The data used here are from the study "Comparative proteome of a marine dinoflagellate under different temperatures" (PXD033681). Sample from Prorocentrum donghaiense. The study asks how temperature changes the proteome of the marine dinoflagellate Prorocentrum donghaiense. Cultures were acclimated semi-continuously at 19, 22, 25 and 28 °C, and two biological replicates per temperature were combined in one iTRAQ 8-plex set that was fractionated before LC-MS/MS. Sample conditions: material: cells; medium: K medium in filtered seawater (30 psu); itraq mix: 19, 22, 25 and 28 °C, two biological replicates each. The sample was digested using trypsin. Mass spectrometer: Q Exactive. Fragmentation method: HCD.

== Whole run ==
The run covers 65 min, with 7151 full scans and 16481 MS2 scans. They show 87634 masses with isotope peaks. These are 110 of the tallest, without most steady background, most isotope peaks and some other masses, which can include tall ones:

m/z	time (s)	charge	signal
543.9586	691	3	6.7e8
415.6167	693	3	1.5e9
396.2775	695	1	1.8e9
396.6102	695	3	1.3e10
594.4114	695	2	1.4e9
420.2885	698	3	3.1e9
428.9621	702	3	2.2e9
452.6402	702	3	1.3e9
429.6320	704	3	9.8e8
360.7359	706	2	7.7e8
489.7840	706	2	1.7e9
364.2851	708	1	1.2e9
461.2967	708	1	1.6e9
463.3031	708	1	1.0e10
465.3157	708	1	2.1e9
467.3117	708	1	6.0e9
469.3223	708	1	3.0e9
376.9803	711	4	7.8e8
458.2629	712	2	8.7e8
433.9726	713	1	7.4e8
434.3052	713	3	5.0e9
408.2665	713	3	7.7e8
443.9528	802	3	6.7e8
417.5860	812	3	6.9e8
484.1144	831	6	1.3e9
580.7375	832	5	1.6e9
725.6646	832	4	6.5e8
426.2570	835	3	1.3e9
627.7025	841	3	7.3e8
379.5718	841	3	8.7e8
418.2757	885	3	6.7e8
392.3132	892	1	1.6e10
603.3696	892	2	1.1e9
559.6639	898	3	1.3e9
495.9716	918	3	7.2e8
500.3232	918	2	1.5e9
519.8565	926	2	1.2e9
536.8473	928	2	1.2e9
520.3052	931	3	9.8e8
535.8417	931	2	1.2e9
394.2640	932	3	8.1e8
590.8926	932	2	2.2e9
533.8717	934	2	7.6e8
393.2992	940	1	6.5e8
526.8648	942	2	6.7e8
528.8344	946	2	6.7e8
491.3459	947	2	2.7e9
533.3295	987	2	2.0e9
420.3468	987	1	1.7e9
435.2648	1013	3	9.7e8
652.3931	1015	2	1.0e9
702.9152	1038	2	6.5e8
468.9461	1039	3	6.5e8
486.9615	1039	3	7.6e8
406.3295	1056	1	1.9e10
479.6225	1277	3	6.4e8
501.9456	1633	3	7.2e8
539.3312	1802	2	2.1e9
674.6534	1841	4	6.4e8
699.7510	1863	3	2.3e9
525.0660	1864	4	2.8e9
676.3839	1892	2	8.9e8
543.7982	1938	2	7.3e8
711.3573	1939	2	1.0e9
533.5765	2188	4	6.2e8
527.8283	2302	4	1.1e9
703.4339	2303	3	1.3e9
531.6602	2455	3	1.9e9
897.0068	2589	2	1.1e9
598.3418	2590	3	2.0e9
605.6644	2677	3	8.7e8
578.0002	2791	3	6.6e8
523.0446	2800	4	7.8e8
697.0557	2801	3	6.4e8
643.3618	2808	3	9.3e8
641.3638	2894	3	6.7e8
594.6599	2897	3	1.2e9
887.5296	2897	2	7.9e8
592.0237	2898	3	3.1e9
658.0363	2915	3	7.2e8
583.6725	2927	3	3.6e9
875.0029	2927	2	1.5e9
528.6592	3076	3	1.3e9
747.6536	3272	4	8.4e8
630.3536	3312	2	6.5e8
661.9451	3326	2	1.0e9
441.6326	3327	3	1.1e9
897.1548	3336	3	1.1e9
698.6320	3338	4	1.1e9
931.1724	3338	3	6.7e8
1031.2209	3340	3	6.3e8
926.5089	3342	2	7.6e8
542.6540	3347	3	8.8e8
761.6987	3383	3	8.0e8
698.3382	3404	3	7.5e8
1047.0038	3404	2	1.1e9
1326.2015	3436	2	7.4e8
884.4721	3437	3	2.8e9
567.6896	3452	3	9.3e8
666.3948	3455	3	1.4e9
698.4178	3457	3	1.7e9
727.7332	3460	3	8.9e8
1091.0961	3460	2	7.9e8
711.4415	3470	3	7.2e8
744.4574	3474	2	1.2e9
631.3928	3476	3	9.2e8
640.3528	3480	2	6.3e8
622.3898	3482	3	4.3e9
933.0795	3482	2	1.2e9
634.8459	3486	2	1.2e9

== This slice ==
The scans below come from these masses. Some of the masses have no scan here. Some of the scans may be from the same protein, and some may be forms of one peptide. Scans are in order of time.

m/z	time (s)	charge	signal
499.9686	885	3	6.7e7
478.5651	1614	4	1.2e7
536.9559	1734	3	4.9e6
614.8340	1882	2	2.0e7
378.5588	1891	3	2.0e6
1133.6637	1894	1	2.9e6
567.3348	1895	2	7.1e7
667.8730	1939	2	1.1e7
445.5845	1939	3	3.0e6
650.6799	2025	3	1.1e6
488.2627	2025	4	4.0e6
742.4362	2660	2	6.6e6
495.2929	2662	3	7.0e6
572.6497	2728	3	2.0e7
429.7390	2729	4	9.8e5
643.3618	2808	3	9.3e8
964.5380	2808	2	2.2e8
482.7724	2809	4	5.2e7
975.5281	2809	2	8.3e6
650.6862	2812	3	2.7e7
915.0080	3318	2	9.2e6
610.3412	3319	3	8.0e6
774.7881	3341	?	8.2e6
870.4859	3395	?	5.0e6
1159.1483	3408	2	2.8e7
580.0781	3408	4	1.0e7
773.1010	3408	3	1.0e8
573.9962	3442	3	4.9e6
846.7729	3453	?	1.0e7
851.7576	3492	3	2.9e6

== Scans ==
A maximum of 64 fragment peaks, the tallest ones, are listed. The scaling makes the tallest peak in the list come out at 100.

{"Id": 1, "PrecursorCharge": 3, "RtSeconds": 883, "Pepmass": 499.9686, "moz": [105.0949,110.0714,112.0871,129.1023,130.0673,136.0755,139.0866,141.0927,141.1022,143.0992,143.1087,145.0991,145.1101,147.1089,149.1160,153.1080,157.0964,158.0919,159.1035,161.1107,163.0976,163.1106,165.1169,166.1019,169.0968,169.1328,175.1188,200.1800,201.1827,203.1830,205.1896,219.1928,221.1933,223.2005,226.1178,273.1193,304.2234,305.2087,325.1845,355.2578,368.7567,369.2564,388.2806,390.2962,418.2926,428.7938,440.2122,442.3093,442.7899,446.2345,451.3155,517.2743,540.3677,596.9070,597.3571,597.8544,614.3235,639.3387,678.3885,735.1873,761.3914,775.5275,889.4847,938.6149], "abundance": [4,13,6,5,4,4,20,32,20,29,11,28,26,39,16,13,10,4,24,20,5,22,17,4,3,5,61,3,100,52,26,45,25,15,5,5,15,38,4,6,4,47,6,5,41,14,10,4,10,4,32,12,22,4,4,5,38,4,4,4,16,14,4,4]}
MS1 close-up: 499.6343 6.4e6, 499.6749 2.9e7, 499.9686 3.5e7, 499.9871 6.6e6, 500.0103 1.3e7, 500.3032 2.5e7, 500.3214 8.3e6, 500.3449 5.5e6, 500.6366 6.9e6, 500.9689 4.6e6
Peptide: [iTRAQ8plex]-K[iTRAQ8plex]FPAGVDR (prob. 80%); alternatively something unlisted (prob. 20%)
Labelled peaks: 112.0871 = R-NH3 immonium; 158.0919 = y1-NH3; 175.1188 = y1; 273.1193 = y2-NH3; 369.2564 = b1++; 442.7899 = b2++; 446.2345 = y4; 517.2743 = y5; 614.3235 = y6; 761.3914 = y7

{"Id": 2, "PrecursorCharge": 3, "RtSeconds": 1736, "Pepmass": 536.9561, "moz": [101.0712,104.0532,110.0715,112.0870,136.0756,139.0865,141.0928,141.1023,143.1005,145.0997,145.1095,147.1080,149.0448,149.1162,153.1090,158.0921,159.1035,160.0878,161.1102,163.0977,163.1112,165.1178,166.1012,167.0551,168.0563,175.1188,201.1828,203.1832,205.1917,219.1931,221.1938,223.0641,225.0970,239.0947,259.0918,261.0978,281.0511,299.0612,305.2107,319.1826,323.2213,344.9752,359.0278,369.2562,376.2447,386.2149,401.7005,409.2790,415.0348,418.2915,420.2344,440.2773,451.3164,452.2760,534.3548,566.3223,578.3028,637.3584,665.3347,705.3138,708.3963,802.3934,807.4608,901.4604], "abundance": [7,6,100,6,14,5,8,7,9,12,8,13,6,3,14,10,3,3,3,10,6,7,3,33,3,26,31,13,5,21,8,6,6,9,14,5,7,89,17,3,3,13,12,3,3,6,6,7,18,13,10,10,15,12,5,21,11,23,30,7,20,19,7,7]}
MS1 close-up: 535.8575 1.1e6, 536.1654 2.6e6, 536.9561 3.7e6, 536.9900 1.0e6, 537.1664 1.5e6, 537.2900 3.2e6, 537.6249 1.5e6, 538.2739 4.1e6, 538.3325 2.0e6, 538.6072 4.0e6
Peptide: [iTRAQ8plex]-FNAAVHSAQGFR (prob. 99%)
Labelled peaks: 101.0712 = Q immonium; 110.0715 = H immonium; 112.0870 = R-NH3 immonium; 158.0921 = y1-NH3; 175.1188 = y1; 305.2107 = intact tag; 401.7005 = y7++; 452.2760 = b1; 566.3223 = b2; 578.3028 = y5; 637.3584 = b3; 665.3347 = y6; 708.3963 = b4; 802.3934 = y7; 807.4608 = b5; 901.4604 = y8

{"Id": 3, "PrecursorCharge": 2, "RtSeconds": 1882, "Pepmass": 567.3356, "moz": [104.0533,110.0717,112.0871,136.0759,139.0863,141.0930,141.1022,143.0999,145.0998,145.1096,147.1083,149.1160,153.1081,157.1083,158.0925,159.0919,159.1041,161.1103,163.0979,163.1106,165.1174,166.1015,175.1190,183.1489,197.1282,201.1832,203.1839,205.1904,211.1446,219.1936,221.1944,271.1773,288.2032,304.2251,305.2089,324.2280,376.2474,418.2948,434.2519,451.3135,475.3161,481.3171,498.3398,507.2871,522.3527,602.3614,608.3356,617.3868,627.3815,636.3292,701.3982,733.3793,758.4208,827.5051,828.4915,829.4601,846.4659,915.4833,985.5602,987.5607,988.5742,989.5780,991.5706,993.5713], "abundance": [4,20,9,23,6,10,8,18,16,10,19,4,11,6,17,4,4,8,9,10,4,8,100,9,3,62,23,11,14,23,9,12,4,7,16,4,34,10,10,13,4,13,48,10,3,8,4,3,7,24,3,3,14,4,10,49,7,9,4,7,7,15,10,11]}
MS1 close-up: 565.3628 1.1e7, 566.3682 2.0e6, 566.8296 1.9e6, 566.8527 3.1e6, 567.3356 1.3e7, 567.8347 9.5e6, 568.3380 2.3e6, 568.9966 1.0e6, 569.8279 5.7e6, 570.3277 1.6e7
Peptide: [iTRAQ8plex]-AMEPLLR (prob. 99%)
Labelled peaks: 104.0533 = M immonium; 112.0871 = R-NH3 immonium; 157.1083 = y1-H2O; 158.0925 = y1-NH3; 175.1190 = y1; 271.1773 = y2-NH3; 288.2032 = y2; 305.2089 = intact tag; 324.2280 = int PLL; 376.2474 = b1; 481.3171 = y4-NH3; 498.3398 = y4; 507.2871 = b2; 608.3356 = a3; 627.3815 = y5; 636.3292 = b3; 733.3793 = b4; 758.4208 = y6; 846.4659 = b5

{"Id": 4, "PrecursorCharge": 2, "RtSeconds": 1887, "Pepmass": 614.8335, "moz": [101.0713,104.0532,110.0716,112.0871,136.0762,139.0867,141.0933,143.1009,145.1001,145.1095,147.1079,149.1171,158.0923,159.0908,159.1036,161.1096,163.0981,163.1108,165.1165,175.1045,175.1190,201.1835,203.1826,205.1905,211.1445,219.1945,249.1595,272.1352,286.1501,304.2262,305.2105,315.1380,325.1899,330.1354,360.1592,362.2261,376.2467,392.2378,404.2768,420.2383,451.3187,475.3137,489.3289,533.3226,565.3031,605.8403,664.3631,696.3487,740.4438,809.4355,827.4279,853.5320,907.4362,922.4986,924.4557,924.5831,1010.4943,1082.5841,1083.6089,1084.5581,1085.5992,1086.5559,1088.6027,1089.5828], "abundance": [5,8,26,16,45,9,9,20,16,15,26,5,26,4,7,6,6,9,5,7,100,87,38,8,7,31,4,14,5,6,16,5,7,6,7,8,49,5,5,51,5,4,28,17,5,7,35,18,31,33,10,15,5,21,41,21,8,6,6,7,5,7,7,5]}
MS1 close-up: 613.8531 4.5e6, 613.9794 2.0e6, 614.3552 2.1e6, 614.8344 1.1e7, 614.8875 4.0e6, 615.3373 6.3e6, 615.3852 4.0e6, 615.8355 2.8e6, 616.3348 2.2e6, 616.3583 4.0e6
Peptide: [iTRAQ8plex]-DLMYLNR (prob. 75%); alternatively something unlisted (prob. 25%)
Labelled peaks: 104.0532 = M immonium; 112.0871 = R-NH3 immonium; 136.0762 = Y immonium; 158.0923 = y1-NH3; 175.1190 = y1; 272.1352 = y2-NH3; 305.2105 = intact tag; 420.2383 = b1; 533.3226 = b2; 565.3031 = y4; 664.3631 = b3; 696.3487 = y5; 809.4355 = y6; 827.4279 = b4; 922.4986 = b5-H2O

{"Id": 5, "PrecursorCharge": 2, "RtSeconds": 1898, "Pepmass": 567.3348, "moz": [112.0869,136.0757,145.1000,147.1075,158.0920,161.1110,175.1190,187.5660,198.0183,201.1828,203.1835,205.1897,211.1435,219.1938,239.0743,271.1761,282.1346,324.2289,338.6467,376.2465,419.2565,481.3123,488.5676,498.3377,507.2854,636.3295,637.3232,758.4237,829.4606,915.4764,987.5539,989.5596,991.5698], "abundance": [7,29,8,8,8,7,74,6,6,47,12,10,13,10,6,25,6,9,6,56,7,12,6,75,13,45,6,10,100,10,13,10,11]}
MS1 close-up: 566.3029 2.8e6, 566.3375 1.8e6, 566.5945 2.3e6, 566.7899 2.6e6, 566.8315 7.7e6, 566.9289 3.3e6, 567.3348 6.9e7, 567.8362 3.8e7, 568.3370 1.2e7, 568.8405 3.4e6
The same precursor as scan 3 and at about the same time. Recurring here: that scan's b1, b2, b3, y1, y4 and y6.
Peptide: [iTRAQ8plex]-AMEPLLR (prob. 80%); alternatively something unlisted (prob. 20%)
Labelled peaks: 112.0869 = R-NH3 immonium; 158.0920 = y1-NH3; 175.1190 = y1; 211.1435 = int PL; 271.1761 = y2-NH3; 324.2289 = int PLL; 376.2465 = b1; 481.3123 = y4-NH3; 498.3377 = y4; 507.2854 = b2; 636.3295 = b3; 758.4237 = y6

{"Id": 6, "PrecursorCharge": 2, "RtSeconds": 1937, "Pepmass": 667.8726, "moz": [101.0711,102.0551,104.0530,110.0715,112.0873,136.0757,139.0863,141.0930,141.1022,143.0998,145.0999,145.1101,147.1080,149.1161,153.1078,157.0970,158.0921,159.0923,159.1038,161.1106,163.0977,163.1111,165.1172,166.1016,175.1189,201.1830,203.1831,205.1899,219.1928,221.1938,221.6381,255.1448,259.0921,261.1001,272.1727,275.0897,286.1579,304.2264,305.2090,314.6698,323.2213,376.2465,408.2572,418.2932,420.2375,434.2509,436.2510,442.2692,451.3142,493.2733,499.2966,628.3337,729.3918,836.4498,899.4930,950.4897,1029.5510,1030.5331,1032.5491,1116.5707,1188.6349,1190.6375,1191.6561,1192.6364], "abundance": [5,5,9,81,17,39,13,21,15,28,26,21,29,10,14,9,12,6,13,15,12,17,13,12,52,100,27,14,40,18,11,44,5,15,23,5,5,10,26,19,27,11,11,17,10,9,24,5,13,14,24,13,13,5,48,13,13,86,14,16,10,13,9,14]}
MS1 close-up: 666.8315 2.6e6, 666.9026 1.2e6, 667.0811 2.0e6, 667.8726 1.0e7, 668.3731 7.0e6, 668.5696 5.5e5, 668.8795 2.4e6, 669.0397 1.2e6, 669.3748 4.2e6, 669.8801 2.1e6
Peptide: [iTRAQ8plex]-MGITENLPR (prob. 99%)
Labelled peaks: 102.0551 = E immonium; 104.0530 = M immonium; 112.0873 = R-NH3 immonium; 158.0921 = y1-NH3; 175.1189 = y1; 255.1448 = y2-NH3; 272.1727 = y2; 314.6698 = y5++; 408.2572 = a1; 436.2510 = b1; 493.2733 = b2; 499.2966 = y4; 628.3337 = y5; 729.3918 = y6; 836.4498 = b5; 899.4930 = y8; 950.4897 = b6

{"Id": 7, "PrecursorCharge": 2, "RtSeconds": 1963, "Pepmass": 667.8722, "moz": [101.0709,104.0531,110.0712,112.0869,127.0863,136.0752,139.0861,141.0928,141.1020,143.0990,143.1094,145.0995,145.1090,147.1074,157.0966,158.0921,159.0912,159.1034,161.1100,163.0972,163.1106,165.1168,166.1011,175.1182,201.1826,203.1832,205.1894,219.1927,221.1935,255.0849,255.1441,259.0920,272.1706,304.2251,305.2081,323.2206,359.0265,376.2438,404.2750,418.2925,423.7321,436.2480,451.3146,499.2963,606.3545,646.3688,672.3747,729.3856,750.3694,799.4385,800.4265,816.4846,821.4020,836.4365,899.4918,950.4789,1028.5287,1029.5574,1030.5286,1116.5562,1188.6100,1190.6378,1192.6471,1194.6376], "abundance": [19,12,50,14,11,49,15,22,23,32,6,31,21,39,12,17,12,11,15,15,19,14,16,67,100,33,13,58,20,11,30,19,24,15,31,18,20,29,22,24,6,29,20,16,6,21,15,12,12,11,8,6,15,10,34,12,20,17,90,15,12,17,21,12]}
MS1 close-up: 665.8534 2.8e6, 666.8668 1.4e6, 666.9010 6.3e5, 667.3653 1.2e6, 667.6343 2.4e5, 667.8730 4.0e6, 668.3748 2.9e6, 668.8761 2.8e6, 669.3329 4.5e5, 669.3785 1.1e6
The same precursor as scan 6 and at about the same time. The peaks in common include scan 6's b1, b5, b6, y1, y2, y4, y6 and y8.
Peptide: [iTRAQ8plex]-MGITENLPR (prob. 99%)
Labelled peaks: 104.0531 = M immonium; 112.0869 = R-NH3 immonium; 158.0921 = y1-NH3; 175.1182 = y1; 255.1441 = y2-NH3; 272.1706 = y2; 436.2480 = b1; 499.2963 = y4; 606.3545 = b3; 729.3856 = y6; 836.4365 = b5; 899.4918 = y8; 950.4789 = b6

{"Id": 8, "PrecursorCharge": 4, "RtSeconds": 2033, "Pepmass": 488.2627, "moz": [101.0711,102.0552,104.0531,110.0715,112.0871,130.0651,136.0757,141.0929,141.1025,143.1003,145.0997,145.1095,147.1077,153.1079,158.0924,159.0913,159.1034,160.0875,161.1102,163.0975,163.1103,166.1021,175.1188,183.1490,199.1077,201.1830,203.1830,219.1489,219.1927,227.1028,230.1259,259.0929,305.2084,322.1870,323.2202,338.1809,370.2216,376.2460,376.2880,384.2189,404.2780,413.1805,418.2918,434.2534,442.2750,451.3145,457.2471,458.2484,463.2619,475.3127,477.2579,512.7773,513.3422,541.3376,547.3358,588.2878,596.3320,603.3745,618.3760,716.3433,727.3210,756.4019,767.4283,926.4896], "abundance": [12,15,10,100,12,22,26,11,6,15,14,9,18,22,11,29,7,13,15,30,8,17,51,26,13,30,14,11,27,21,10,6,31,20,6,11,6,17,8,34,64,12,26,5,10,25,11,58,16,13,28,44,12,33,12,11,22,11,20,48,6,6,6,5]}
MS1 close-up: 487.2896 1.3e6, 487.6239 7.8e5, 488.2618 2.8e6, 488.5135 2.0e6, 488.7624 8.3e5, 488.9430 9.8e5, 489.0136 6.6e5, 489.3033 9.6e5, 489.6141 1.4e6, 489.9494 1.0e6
Peptide: [iTRAQ8plex]-VHPEWAPIGAEHFR (prob. 99%)
Labelled peaks: 102.0552 = E immonium; 110.0715 = H immonium; 112.0871 = R-NH3 immonium; 158.0924 = y1-NH3; 159.0913 = W immonium; 175.1188 = y1; 199.1077 = int PE-CO; 227.1028 = int PE; 230.1259 = y3++; 322.1870 = y2; 376.2880 = a1; 384.2189 = b4++; 404.2780 = b1; 413.1805 = int PEW; 477.2579 = b5++; 512.7773 = b6++; 513.3422 = a2; 541.3376 = b2; 588.2878 = y4; 716.3433 = y6; 767.4283 = b4; 926.4896 = y8

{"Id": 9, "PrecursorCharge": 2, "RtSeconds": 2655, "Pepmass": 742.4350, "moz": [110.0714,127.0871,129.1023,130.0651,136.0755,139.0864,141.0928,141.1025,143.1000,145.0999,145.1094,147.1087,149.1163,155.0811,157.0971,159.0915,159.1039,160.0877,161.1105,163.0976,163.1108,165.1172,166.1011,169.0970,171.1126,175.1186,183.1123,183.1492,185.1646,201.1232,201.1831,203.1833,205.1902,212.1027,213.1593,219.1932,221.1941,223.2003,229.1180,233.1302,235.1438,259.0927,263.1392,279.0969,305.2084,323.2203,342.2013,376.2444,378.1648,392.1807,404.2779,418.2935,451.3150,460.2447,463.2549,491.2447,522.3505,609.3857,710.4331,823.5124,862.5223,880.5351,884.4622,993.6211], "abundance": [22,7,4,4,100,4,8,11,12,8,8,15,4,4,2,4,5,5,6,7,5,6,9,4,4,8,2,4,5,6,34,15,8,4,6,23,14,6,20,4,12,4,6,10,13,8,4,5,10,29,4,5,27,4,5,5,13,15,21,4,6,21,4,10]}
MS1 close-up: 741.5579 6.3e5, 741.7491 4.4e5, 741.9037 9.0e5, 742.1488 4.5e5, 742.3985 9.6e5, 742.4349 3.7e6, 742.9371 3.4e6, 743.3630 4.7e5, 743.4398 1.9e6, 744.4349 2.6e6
Peptide: LDYVLGLTSAK[iTRAQ8plex] (prob. 99%)
Labelled peaks: 136.0755 = Y immonium; 171.1126 = int LG; 185.1646 = int VL-CO; 201.1232 = a2; 213.1593 = int VL; 229.1180 = b2; 235.1438 = int YV-CO; 263.1392 = int YV; 279.0969 = int DY; 305.2084 = intact tag; 378.1648 = int DYV; 392.1807 = b3; 451.3150 = y1; 463.2549 = a4; 491.2447 = b4; 522.3505 = y2; 609.3857 = y3; 710.4331 = y4; 823.5124 = y5; 862.5223 = y6-H2O; 880.5351 = y6; 993.6211 = y7

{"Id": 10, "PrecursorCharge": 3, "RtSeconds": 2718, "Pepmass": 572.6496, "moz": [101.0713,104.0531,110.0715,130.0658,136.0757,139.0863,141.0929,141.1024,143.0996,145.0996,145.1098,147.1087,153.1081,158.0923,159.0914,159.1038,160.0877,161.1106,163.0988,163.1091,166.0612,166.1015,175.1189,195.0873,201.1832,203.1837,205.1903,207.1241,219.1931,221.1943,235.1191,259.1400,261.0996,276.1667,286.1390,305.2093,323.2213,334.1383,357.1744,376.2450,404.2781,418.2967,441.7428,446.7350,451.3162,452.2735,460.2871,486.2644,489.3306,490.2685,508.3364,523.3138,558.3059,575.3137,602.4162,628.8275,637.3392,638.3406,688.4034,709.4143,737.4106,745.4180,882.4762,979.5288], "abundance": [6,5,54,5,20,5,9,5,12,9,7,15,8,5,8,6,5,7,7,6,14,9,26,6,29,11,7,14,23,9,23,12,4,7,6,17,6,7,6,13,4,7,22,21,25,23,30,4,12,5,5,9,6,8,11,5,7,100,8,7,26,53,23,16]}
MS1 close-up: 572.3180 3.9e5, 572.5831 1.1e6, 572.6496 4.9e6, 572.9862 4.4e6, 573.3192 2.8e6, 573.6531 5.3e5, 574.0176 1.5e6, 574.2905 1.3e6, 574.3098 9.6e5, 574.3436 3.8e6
Peptide: [iTRAQ8plex]-FADVPHGLDAITR (prob. 99%)
Labelled peaks: 110.0715 = H immonium; 158.0923 = y1-NH3; 175.1189 = y1; 195.0873 = int HG; 207.1241 = int PH-CO; 235.1191 = int PH; 259.1400 = y2-NH3; 276.1667 = y2; 286.1390 = int ADV; 305.2093 = intact tag; 357.1744 = int GLDA; 441.7428 = y8++; 452.2735 = b1; 460.2871 = y4; 486.2644 = b6++; 490.2685 = y9++; 523.3138 = b2; 575.3137 = y5; 628.8275 = b9++; 638.3406 = b3; 688.4034 = y6; 709.4143 = a4; 737.4106 = b4; 745.4180 = y7; 882.4762 = y8; 979.5288 = y9

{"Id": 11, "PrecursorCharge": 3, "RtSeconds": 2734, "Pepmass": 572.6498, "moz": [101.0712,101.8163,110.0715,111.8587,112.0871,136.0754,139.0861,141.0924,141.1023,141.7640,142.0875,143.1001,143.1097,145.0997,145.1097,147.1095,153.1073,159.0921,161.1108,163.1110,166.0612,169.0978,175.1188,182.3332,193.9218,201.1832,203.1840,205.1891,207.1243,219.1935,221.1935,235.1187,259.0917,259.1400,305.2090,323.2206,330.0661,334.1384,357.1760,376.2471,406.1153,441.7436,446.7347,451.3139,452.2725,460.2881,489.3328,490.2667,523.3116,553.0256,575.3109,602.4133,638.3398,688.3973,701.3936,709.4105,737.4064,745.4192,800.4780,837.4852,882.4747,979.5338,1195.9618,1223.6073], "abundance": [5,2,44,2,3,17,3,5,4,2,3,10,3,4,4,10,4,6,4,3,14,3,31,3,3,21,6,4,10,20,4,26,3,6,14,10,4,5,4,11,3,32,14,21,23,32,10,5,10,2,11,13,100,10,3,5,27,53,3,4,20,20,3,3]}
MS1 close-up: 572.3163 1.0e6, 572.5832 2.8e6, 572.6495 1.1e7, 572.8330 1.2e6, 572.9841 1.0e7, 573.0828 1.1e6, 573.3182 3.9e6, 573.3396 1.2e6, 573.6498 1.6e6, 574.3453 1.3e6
The same precursor as scan 10 and at about the same time. The peaks in common include scan 10's y4, y5, y6, y7, y8, y8++, y9 and y9++.
Peptide: [iTRAQ8plex]-FADVPHGLDAITR (prob. 99%)
Labelled peaks: 110.0715 = H immonium; 112.0871 = R-NH3 immonium; 175.1188 = y1; 207.1243 = int PH-CO; 235.1187 = int PH; 259.1400 = y2-NH3; 305.2090 = intact tag; 357.1760 = int GLDA; 441.7436 = y8++; 452.2725 = b1; 460.2881 = y4; 490.2667 = y9++; 523.3116 = b2; 575.3109 = y5; 638.3398 = b3; 688.3973 = y6; 709.4105 = a4; 737.4064 = b4; 745.4192 = y7; 882.4747 = y8; 979.5338 = y9

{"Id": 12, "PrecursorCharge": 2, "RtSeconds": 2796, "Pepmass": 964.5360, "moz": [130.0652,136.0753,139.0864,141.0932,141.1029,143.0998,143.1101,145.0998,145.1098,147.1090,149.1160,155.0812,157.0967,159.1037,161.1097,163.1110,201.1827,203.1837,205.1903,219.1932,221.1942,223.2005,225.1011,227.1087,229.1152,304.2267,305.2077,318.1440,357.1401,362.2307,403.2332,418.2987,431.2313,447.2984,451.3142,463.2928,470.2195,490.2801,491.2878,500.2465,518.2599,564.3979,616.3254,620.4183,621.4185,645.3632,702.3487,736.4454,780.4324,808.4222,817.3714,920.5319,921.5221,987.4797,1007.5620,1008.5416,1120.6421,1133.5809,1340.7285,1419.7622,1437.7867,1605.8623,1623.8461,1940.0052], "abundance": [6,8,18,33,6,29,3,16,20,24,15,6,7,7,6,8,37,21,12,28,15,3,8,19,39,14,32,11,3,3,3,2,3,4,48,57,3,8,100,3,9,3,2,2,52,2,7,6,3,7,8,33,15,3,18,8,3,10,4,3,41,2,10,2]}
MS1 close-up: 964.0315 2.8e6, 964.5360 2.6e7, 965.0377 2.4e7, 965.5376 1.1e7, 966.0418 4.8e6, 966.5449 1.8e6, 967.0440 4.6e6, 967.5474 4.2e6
Peptide: [iTRAQ8plex]-WPGYLSPSDGIK[iTRAQ8plex] (prob. 99%)
Labelled peaks: 136.0753 = Y immonium; 155.0812 = int PG; 318.1440 = int PGY; 357.1401 = int PSDG; 451.3142 = y1; 463.2928 = a1; 470.2195 = int PSDGI; 491.2878 = b1; 518.2599 = int PGYLS; 564.3979 = y2; 621.4185 = y3; 645.3632 = b3; 736.4454 = y4; 780.4324 = a4; 808.4222 = b4; 920.5319 = y6; 1007.5620 = y7; 1008.5416 = b6; 1120.6421 = y8; 1340.7285 = y10; 1419.7622 = y11-H2O; 1437.7867 = y11

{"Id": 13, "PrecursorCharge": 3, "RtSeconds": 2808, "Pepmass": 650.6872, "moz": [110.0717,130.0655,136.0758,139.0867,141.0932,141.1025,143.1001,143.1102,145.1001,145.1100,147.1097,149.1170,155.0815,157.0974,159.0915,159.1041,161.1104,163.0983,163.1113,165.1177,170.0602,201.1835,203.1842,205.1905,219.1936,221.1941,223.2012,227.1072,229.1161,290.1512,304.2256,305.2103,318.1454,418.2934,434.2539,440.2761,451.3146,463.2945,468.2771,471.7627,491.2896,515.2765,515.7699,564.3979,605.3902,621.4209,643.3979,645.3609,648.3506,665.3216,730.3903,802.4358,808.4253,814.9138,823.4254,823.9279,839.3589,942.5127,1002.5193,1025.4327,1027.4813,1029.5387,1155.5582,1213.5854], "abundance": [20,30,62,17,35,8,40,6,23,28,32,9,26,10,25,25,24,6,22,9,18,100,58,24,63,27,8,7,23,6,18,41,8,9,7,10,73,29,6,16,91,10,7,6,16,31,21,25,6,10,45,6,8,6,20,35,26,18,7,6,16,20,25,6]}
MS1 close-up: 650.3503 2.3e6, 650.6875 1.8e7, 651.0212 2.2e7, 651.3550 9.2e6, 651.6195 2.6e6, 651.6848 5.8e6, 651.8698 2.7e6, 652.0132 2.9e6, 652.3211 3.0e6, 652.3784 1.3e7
Relative to scan 12, this peptide measures about 21.98 Da heavier. The peaks in common include that scan's b1, b3, b4, y1, y2 and y3. Moved by the same mass: scan 12's y6 to 942.5127, y7 to 1029.5387.
Peptide: [iTRAQ8plex]-WPGYLSPSDGIK[iTRAQ8plex], carrying a sodium ion in place of a proton (+21.982 Da) at an undetermined site (prob. 90%)
Labelled peaks: 136.0758 = Y immonium; 159.0915 = W immonium; 305.2103 = intact tag; 318.1454 = int PGY; 451.3146 = y1; 463.2945 = a1; 471.7627 = y6++; 491.2896 = b1; 515.2765 = y7++; 564.3979 = y2; 621.4209 = y3; 645.3609 = b3; 730.3903 = y11++; 808.4253 = b4; 942.5127 = y6; 1029.5387 = y7

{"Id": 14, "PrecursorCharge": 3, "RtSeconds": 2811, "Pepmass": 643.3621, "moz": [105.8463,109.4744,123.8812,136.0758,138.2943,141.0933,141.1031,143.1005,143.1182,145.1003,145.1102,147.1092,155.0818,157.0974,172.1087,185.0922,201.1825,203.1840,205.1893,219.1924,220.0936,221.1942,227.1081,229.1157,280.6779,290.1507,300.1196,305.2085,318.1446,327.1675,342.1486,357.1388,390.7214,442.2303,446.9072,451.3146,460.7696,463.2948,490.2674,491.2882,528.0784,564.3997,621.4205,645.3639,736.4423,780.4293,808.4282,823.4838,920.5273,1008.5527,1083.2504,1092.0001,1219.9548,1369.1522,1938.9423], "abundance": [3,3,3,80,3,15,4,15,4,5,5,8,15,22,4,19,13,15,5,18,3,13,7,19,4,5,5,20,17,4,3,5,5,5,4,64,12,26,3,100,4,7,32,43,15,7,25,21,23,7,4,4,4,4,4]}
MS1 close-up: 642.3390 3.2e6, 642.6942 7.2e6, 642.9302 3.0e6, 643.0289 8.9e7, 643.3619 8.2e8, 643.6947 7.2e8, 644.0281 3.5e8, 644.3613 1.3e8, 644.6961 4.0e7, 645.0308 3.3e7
The same neutral mass as scan 12, at another charge and at about the same time. Shared peaks include that scan's b3, b4, b6, y1, y2, y3, y4 and y6.
Peptide: [iTRAQ8plex]-WPGYLSPSDGIK[iTRAQ8plex] (prob. 99%)
Labelled peaks: 136.0758 = Y immonium; 155.0818 = int PG; 157.0974 = int SP-CO; 185.0922 = int SP; 300.1196 = int PSD; 305.2085 = intact tag; 318.1446 = int PGY; 357.1388 = int PSDG; 451.3146 = y1; 460.7696 = y6++; 463.2948 = a1; 491.2882 = b1; 564.3997 = y2; 621.4205 = y3; 645.3639 = b3; 736.4423 = y4; 780.4293 = a4; 808.4282 = b4; 823.4838 = y5; 920.5273 = y6; 1008.5527 = b6

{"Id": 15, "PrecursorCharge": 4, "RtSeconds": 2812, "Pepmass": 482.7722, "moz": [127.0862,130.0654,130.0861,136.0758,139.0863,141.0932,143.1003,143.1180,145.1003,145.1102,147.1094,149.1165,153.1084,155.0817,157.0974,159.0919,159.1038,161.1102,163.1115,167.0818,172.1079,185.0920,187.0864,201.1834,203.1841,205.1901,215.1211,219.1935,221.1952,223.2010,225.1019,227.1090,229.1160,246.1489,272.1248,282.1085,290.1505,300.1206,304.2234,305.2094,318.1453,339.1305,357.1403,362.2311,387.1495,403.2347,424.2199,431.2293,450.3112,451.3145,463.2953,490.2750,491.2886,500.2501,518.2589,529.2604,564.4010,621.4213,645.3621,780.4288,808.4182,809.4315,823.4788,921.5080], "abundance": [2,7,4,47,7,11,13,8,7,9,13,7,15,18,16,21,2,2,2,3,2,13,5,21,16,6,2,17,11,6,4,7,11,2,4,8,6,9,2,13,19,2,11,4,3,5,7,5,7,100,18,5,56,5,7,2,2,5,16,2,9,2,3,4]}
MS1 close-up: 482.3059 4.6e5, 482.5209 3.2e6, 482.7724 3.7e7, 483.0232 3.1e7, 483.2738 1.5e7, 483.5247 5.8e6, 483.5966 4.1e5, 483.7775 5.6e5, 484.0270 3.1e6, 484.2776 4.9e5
Same neutral mass as scan 12, in a different charge state and at about the same time. Recurring here: that scan's b1, b3, b4, y1, y2 and y3.
Peptide: [iTRAQ8plex]-WPGYLSPSDGIK[iTRAQ8plex] (prob. 99%)
Labelled peaks: 127.0862 = int PG-CO; 136.0758 = Y immonium; 155.0817 = int PG; 157.0974 = int SP-CO; 159.0919 = W immonium; 167.0818 = int SP-H2O; 185.0920 = int SP; 272.1248 = int SPS; 305.2094 = intact tag; 318.1453 = int PGY; 357.1403 = int PSDG; 387.1495 = int SPSD; 403.2347 = y5-H2O++; 431.2293 = int PGYL; 451.3145 = y1; 463.2953 = a1; 491.2886 = b1; 518.2589 = int PGYLS; 564.4010 = y2; 621.4213 = y3; 645.3621 = b3; 780.4288 = a4; 808.4182 = b4; 823.4788 = y5; 921.5080 = b5

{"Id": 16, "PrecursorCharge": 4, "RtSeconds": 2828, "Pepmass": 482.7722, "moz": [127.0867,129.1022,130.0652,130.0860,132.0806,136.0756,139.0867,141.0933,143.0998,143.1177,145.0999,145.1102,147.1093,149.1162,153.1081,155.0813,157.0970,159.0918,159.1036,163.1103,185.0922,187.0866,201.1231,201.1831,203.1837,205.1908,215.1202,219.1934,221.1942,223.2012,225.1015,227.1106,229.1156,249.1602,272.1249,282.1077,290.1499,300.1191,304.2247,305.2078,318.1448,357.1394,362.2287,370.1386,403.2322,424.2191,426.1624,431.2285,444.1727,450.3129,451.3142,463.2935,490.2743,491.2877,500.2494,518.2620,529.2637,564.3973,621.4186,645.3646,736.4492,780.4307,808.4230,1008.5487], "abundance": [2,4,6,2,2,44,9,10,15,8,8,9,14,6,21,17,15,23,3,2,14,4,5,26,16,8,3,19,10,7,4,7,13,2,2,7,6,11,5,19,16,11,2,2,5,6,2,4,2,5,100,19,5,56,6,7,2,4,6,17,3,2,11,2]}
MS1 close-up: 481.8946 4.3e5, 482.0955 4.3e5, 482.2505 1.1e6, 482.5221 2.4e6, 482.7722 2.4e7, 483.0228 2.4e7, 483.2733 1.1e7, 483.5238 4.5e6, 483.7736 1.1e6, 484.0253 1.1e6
The same precursor as scan 15 and at about the same time. Shared peaks include scan 15's b1, b3, b4, y1, y2 and y3.
Peptide: [iTRAQ8plex]-WPGYLSPSDGIK[iTRAQ8plex] (prob. 99%)
Labelled peaks: 127.0867 = int PG-CO; 136.0756 = Y immonium; 155.0813 = int PG; 157.0970 = int SP-CO; 159.0918 = W immonium; 185.0922 = int SP; 201.1231 = int LS; 282.1077 = int PSD-H2O; 300.1191 = int PSD; 305.2078 = intact tag; 318.1448 = int PGY; 357.1394 = int PSDG; 403.2322 = y5-H2O++; 431.2285 = int PGYL; 451.3142 = y1; 463.2935 = a1; 491.2877 = b1; 564.3973 = y2; 621.4186 = y3; 645.3646 = b3; 736.4492 = y4; 780.4307 = a4; 808.4230 = b4

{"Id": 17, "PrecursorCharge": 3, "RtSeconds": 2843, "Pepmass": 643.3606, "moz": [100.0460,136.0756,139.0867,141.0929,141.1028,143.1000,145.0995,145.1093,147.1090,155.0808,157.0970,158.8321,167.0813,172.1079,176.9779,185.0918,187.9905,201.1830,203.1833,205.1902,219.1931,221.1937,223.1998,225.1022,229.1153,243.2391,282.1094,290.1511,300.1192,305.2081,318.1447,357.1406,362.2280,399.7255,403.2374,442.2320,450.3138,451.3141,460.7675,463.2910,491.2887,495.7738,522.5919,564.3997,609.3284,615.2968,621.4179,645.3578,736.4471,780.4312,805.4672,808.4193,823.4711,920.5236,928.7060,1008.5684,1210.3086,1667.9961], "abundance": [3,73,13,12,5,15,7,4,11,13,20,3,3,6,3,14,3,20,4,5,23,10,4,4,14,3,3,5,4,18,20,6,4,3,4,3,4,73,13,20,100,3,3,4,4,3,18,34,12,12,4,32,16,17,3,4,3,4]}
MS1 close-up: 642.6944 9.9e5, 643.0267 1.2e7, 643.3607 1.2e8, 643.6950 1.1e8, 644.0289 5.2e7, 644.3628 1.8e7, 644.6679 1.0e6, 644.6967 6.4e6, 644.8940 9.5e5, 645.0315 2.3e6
Same neutral mass as scan 15, at another charge. Shared peaks include scan 15's b1, b3, b4, y1, y2, y3 and y5.
Peptide: [iTRAQ8plex]-WPGYLSPSDGIK[iTRAQ8plex] (prob. 99%)
Labelled peaks: 136.0756 = Y immonium; 155.0808 = int PG; 157.0970 = int SP-CO; 167.0813 = int SP-H2O; 185.0918 = int SP; 305.2081 = intact tag; 318.1447 = int PGY; 403.2374 = y5-H2O++; 451.3141 = y1; 460.7675 = y6++; 463.2910 = a1; 491.2887 = b1; 495.7738 = y7-NH3++; 564.3997 = y2; 621.4179 = y3; 645.3578 = b3; 736.4471 = y4; 780.4312 = a4; 805.4672 = y5-H2O; 808.4193 = b4; 823.4711 = y5; 920.5236 = y6

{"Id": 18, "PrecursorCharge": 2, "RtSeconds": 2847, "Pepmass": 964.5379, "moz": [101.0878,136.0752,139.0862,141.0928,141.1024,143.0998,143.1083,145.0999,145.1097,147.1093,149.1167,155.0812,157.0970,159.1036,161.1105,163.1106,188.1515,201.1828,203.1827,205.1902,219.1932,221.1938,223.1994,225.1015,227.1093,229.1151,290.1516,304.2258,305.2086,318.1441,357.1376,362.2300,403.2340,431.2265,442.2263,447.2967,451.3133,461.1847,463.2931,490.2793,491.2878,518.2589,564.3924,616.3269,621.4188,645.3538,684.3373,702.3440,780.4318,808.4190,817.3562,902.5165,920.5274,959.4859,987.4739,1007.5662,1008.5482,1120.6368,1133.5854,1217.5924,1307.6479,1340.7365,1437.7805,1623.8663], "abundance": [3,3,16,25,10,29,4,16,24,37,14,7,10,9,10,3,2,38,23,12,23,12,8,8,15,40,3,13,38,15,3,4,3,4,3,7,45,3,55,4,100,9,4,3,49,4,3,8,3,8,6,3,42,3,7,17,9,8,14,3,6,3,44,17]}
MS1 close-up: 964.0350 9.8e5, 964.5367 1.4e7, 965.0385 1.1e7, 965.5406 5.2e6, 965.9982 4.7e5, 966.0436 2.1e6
The same neutral mass as scan 17, at another charge and at about the same time. Shared peaks include that scan's b1, b3, b4, y1, y2, y3 and y6.
Peptide: [iTRAQ8plex]-WPGYLSPSDGIK[iTRAQ8plex] (prob. 99%)
Labelled peaks: 136.0752 = Y immonium; 155.0812 = int PG; 305.2086 = intact tag; 318.1441 = int PGY; 357.1376 = int PSDG; 431.2265 = int PGYL; 451.3133 = y1; 463.2931 = a1; 491.2878 = b1; 518.2589 = int PGYLS; 564.3924 = y2; 621.4188 = y3; 645.3538 = b3; 780.4318 = a4; 808.4190 = b4; 902.5165 = y6-H2O; 920.5274 = y6; 1007.5662 = y7; 1008.5482 = b6; 1120.6368 = y8; 1307.6479 = b9; 1340.7365 = y10; 1437.7805 = y11

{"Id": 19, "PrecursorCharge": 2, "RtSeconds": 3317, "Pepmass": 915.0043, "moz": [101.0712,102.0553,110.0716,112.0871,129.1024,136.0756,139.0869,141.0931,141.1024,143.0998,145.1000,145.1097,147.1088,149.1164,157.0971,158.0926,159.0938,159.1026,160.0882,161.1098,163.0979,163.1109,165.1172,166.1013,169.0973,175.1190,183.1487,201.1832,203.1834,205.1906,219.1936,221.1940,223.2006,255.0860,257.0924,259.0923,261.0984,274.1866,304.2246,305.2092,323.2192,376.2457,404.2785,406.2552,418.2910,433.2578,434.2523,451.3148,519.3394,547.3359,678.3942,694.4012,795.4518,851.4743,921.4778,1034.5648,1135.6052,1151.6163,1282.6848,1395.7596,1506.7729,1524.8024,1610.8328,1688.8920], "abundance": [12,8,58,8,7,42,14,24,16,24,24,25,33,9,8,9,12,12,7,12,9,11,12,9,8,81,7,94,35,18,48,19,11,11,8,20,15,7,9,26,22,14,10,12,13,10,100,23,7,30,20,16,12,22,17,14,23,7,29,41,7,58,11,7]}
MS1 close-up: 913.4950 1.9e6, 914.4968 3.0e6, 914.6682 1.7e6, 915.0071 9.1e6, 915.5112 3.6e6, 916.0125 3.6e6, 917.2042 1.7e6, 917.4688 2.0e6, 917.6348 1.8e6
Peptide: [iTRAQ8plex]-ELFTINEQYIVR (prob. 99%)
Labelled peaks: 101.0712 = Q immonium; 102.0553 = E immonium; 112.0871 = R-NH3 immonium; 136.0756 = Y immonium; 158.0926 = y1-NH3; 175.1190 = y1; 274.1866 = y2; 305.2092 = intact tag; 406.2552 = a1; 434.2523 = b1; 519.3394 = a2; 547.3359 = b2; 678.3942 = y5; 694.4012 = b3; 795.4518 = b4; 921.4778 = y7; 1034.5648 = y8; 1135.6052 = y9; 1151.6163 = b7; 1282.6848 = y10; 1395.7596 = y11

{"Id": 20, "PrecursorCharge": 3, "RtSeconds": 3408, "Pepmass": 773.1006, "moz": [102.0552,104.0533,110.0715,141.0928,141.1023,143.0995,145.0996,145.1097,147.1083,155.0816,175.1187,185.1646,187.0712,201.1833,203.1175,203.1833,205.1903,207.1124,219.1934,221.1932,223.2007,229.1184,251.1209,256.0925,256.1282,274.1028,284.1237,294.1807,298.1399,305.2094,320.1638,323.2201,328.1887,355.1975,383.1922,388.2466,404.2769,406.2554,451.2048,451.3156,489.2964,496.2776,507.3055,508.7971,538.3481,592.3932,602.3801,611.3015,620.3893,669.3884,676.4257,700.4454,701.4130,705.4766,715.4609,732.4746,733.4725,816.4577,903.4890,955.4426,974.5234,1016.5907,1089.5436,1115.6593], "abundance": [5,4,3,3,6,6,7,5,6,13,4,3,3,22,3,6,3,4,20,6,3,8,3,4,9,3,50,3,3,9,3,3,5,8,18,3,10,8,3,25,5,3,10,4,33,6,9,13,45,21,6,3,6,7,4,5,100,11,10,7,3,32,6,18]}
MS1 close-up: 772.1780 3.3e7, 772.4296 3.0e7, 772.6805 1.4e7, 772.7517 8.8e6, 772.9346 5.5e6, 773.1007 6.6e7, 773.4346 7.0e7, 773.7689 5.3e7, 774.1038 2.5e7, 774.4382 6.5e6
Peptide: [iTRAQ8plex]-TTLLPGEVIDASFMSK[iTRAQ8plex] (prob. 99%)
Labelled peaks: 102.0552 = E immonium; 104.0533 = M immonium; 155.0816 = int PG; 187.0712 = int GE; 229.1184 = int EV; 256.0925 = int DAS-H2O; 274.1028 = int DAS; 284.1237 = int PGE; 305.2094 = intact tag; 383.1922 = int PGEV; 406.2554 = b1; 451.3156 = y1; 489.2964 = b2-H2O; 496.2776 = int PGEVI; 507.3055 = b2; 538.3481 = y2; 592.3932 = a3; 602.3801 = b3-H2O; 611.3015 = int PGEVID; 620.3893 = b3; 669.3884 = y3; 705.4766 = a4; 715.4609 = b4-H2O; 733.4725 = b4; 816.4577 = y4; 903.4890 = y5; 974.5234 = y6; 1016.5907 = b7; 1089.5436 = y7; 1115.6593 = b8

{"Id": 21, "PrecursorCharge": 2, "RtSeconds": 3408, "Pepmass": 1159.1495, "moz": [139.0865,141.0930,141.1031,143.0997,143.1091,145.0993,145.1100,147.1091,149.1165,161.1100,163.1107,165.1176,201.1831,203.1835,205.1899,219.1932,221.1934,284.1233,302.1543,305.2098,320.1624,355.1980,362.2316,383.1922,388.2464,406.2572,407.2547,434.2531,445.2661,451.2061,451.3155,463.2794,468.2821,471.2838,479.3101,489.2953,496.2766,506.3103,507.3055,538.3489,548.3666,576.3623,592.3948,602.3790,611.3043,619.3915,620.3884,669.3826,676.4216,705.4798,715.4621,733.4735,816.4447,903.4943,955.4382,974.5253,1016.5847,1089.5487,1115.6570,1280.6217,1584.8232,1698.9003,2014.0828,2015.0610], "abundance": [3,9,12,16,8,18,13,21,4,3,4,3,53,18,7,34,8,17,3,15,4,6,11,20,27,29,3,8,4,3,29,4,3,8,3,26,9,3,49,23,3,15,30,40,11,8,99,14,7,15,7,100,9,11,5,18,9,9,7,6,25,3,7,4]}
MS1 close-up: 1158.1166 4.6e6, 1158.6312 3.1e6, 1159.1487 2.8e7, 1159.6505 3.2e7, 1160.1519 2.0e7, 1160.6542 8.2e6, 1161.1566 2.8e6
Same neutral mass as scan 20, at another charge and at about the same time. The peaks in common include that scan's b8, y1, y2, y3, y4, y5, y6 and y7.
Peptide: [iTRAQ8plex]-TTLLPGEVIDASFMSK[iTRAQ8plex] (prob. 99%)
Labelled peaks: 284.1233 = int PGE; 305.2098 = intact tag; 383.1922 = int PGEV; 406.2572 = b1; 451.3155 = y1; 479.3101 = a2; 489.2953 = b2-H2O; 496.2766 = int PGEVI; 507.3055 = b2; 538.3489 = y2; 592.3948 = a3; 602.3790 = b3-H2O; 611.3043 = int PGEVID; 620.3884 = b3; 669.3826 = y3; 705.4798 = a4; 715.4621 = b4-H2O; 733.4735 = b4; 816.4447 = y4; 903.4943 = y5; 974.5253 = y6; 1016.5847 = b7; 1089.5487 = y7; 1115.6570 = b8; 1584.8232 = y12

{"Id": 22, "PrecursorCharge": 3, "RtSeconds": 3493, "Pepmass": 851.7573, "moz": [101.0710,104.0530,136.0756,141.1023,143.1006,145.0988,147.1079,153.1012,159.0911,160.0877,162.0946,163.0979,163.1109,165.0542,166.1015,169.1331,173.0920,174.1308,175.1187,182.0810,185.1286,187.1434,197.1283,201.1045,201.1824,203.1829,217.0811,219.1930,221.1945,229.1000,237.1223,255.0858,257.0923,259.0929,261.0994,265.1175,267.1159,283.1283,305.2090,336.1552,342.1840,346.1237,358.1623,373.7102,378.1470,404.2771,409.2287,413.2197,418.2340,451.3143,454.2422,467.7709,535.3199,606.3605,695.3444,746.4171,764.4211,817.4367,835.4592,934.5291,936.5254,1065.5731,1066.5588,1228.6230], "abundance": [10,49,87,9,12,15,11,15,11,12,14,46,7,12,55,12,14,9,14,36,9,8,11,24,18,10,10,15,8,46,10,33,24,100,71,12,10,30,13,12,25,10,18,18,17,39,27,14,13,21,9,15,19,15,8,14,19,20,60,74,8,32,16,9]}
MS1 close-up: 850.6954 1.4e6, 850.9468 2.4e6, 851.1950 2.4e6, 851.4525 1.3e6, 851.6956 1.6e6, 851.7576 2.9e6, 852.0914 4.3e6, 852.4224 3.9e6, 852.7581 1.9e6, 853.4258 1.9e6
Peptide: [iTRAQ8plex]-VMAGTAVMYTLTDEAPMLATY (prob. 99%)
Labelled peaks: 104.0530 = M immonium; 136.0756 = Y immonium; 182.0810 = y1; 265.1175 = y2-H2O; 283.1283 = y2; 305.2090 = intact tag; 336.1552 = y3-H2O; 342.1840 = int PML; 346.1237 = int TDE; 404.2771 = b1; 413.2197 = int APML; 535.3199 = b2; 606.3605 = b3; 695.3444 = y6; 746.4171 = b5-H2O; 764.4211 = b5; 835.4592 = b6; 934.5291 = b7; 1065.5731 = b8; 1228.6230 = b9

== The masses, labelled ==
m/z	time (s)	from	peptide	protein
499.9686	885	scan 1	[iTRAQ8plex]-K[iTRAQ8plex]FPAGVDR (uncertain)	Flavodoxin-like domain-containing protein (A0ABN9U125), if the peptide is right
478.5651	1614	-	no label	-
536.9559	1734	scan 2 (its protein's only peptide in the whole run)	[iTRAQ8plex]-FNAAVHSAQGFR	PPM-type phosphatase domain-containing protein (A0ABN9P9T9) (rests on one peptide)
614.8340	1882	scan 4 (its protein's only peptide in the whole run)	[iTRAQ8plex]-DLMYLNR (uncertain)	Protein kinase domain-containing protein (A0ABN9PDM8), if the peptide is right (rests on one peptide)
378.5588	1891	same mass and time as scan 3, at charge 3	[iTRAQ8plex]-AMEPLLR	Flavodoxin-like domain-containing protein (A0ABN9U125)
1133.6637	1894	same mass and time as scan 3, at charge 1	[iTRAQ8plex]-AMEPLLR	Flavodoxin-like domain-containing protein (A0ABN9U125)
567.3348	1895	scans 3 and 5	[iTRAQ8plex]-AMEPLLR	Flavodoxin-like domain-containing protein (A0ABN9U125)
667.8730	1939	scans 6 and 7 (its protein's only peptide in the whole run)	[iTRAQ8plex]-MGITENLPR	phosphogluconate dehydrogenase (NADP(+)-dependent, decarboxylating) (A0ABN9UAS0) (rests on one peptide)
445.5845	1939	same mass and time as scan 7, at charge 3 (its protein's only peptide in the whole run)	[iTRAQ8plex]-MGITENLPR	phosphogluconate dehydrogenase (NADP(+)-dependent, decarboxylating) (A0ABN9UAS0) (rests on one peptide)
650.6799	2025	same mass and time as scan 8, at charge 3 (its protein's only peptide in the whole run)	[iTRAQ8plex]-VHPEWAPIGAEHFR	Peptidyl-prolyl cis-trans isomerase (A0ABN9WQH9) (rests on one peptide)
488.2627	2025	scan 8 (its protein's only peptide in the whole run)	[iTRAQ8plex]-VHPEWAPIGAEHFR	Peptidyl-prolyl cis-trans isomerase (A0ABN9WQH9) (rests on one peptide)
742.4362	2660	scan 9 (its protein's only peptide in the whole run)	LDYVLGLTSAK[iTRAQ8plex]	40S ribosomal protein S9 (A0ABN9RHK9) (rests on one peptide)
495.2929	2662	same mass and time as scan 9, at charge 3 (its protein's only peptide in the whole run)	LDYVLGLTSAK[iTRAQ8plex]	40S ribosomal protein S9 (A0ABN9RHK9) (rests on one peptide)
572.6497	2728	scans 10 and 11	[iTRAQ8plex]-FADVPHGLDAITR	Uncharacterized protein (A0ABN9XWT4)
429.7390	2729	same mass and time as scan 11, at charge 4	[iTRAQ8plex]-FADVPHGLDAITR	Uncharacterized protein (A0ABN9XWT4)
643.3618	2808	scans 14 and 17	[iTRAQ8plex]-WPGYLSPSDGIK[iTRAQ8plex]	Uncharacterized protein (A0ABN9XWT4)
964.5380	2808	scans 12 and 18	[iTRAQ8plex]-WPGYLSPSDGIK[iTRAQ8plex]	Uncharacterized protein (A0ABN9XWT4)
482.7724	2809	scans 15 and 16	[iTRAQ8plex]-WPGYLSPSDGIK[iTRAQ8plex]	Uncharacterized protein (A0ABN9XWT4)
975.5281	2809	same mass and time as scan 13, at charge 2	[iTRAQ8plex]-WPGYLSPSDGIK[iTRAQ8plex] + a sodium ion in place of a proton (+21.982 Da) (site open)	Uncharacterized protein (A0ABN9XWT4)
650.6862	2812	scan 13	[iTRAQ8plex]-WPGYLSPSDGIK[iTRAQ8plex] and a sodium ion in place of a proton (+21.982 Da), position not fixed by the fragments	Uncharacterized protein (A0ABN9XWT4)
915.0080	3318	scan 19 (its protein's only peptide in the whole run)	[iTRAQ8plex]-ELFTINEQYIVR	SecA family profile domain-containing protein (A0ABN9VXD9) (rests on one peptide)
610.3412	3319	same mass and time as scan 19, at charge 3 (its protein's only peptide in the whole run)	[iTRAQ8plex]-ELFTINEQYIVR	SecA family profile domain-containing protein (A0ABN9VXD9) (rests on one peptide)
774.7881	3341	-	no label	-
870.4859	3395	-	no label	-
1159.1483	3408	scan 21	[iTRAQ8plex]-TTLLPGEVIDASFMSK[iTRAQ8plex]	Isopropylmalate dehydrogenase-like domain-containing protein (A0ABN9Q9L2)
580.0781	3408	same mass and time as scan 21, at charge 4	[iTRAQ8plex]-TTLLPGEVIDASFMSK[iTRAQ8plex]	Isopropylmalate dehydrogenase-like domain-containing protein (A0ABN9Q9L2)
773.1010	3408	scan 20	[iTRAQ8plex]-TTLLPGEVIDASFMSK[iTRAQ8plex]	Isopropylmalate dehydrogenase-like domain-containing protein (A0ABN9Q9L2)
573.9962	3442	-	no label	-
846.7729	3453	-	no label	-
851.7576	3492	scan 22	[iTRAQ8plex]-VMAGTAVMYTLTDEAPMLATY	Isopropylmalate dehydrogenase-like domain-containing protein (A0ABN9Q9L2)

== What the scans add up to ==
- Scans 10, 11, 12, 13, 14, 15, 16, 17 and 18: 2 peptides of Uncharacterized protein (PCOR1329_LOCUS80510, A0ABN9XWT4, Prorocentrum cordatum). These scans cover residues 159-183 of its 1098 residues.
- Scans 20, 21 and 22: 2 peptides of Isopropylmalate dehydrogenase-like domain-containing protein (PCOR1329_LOCUS9169, A0ABN9Q9L2, Prorocentrum cordatum). These scans cover residues 418-438 and 632-647 of its 762 residues.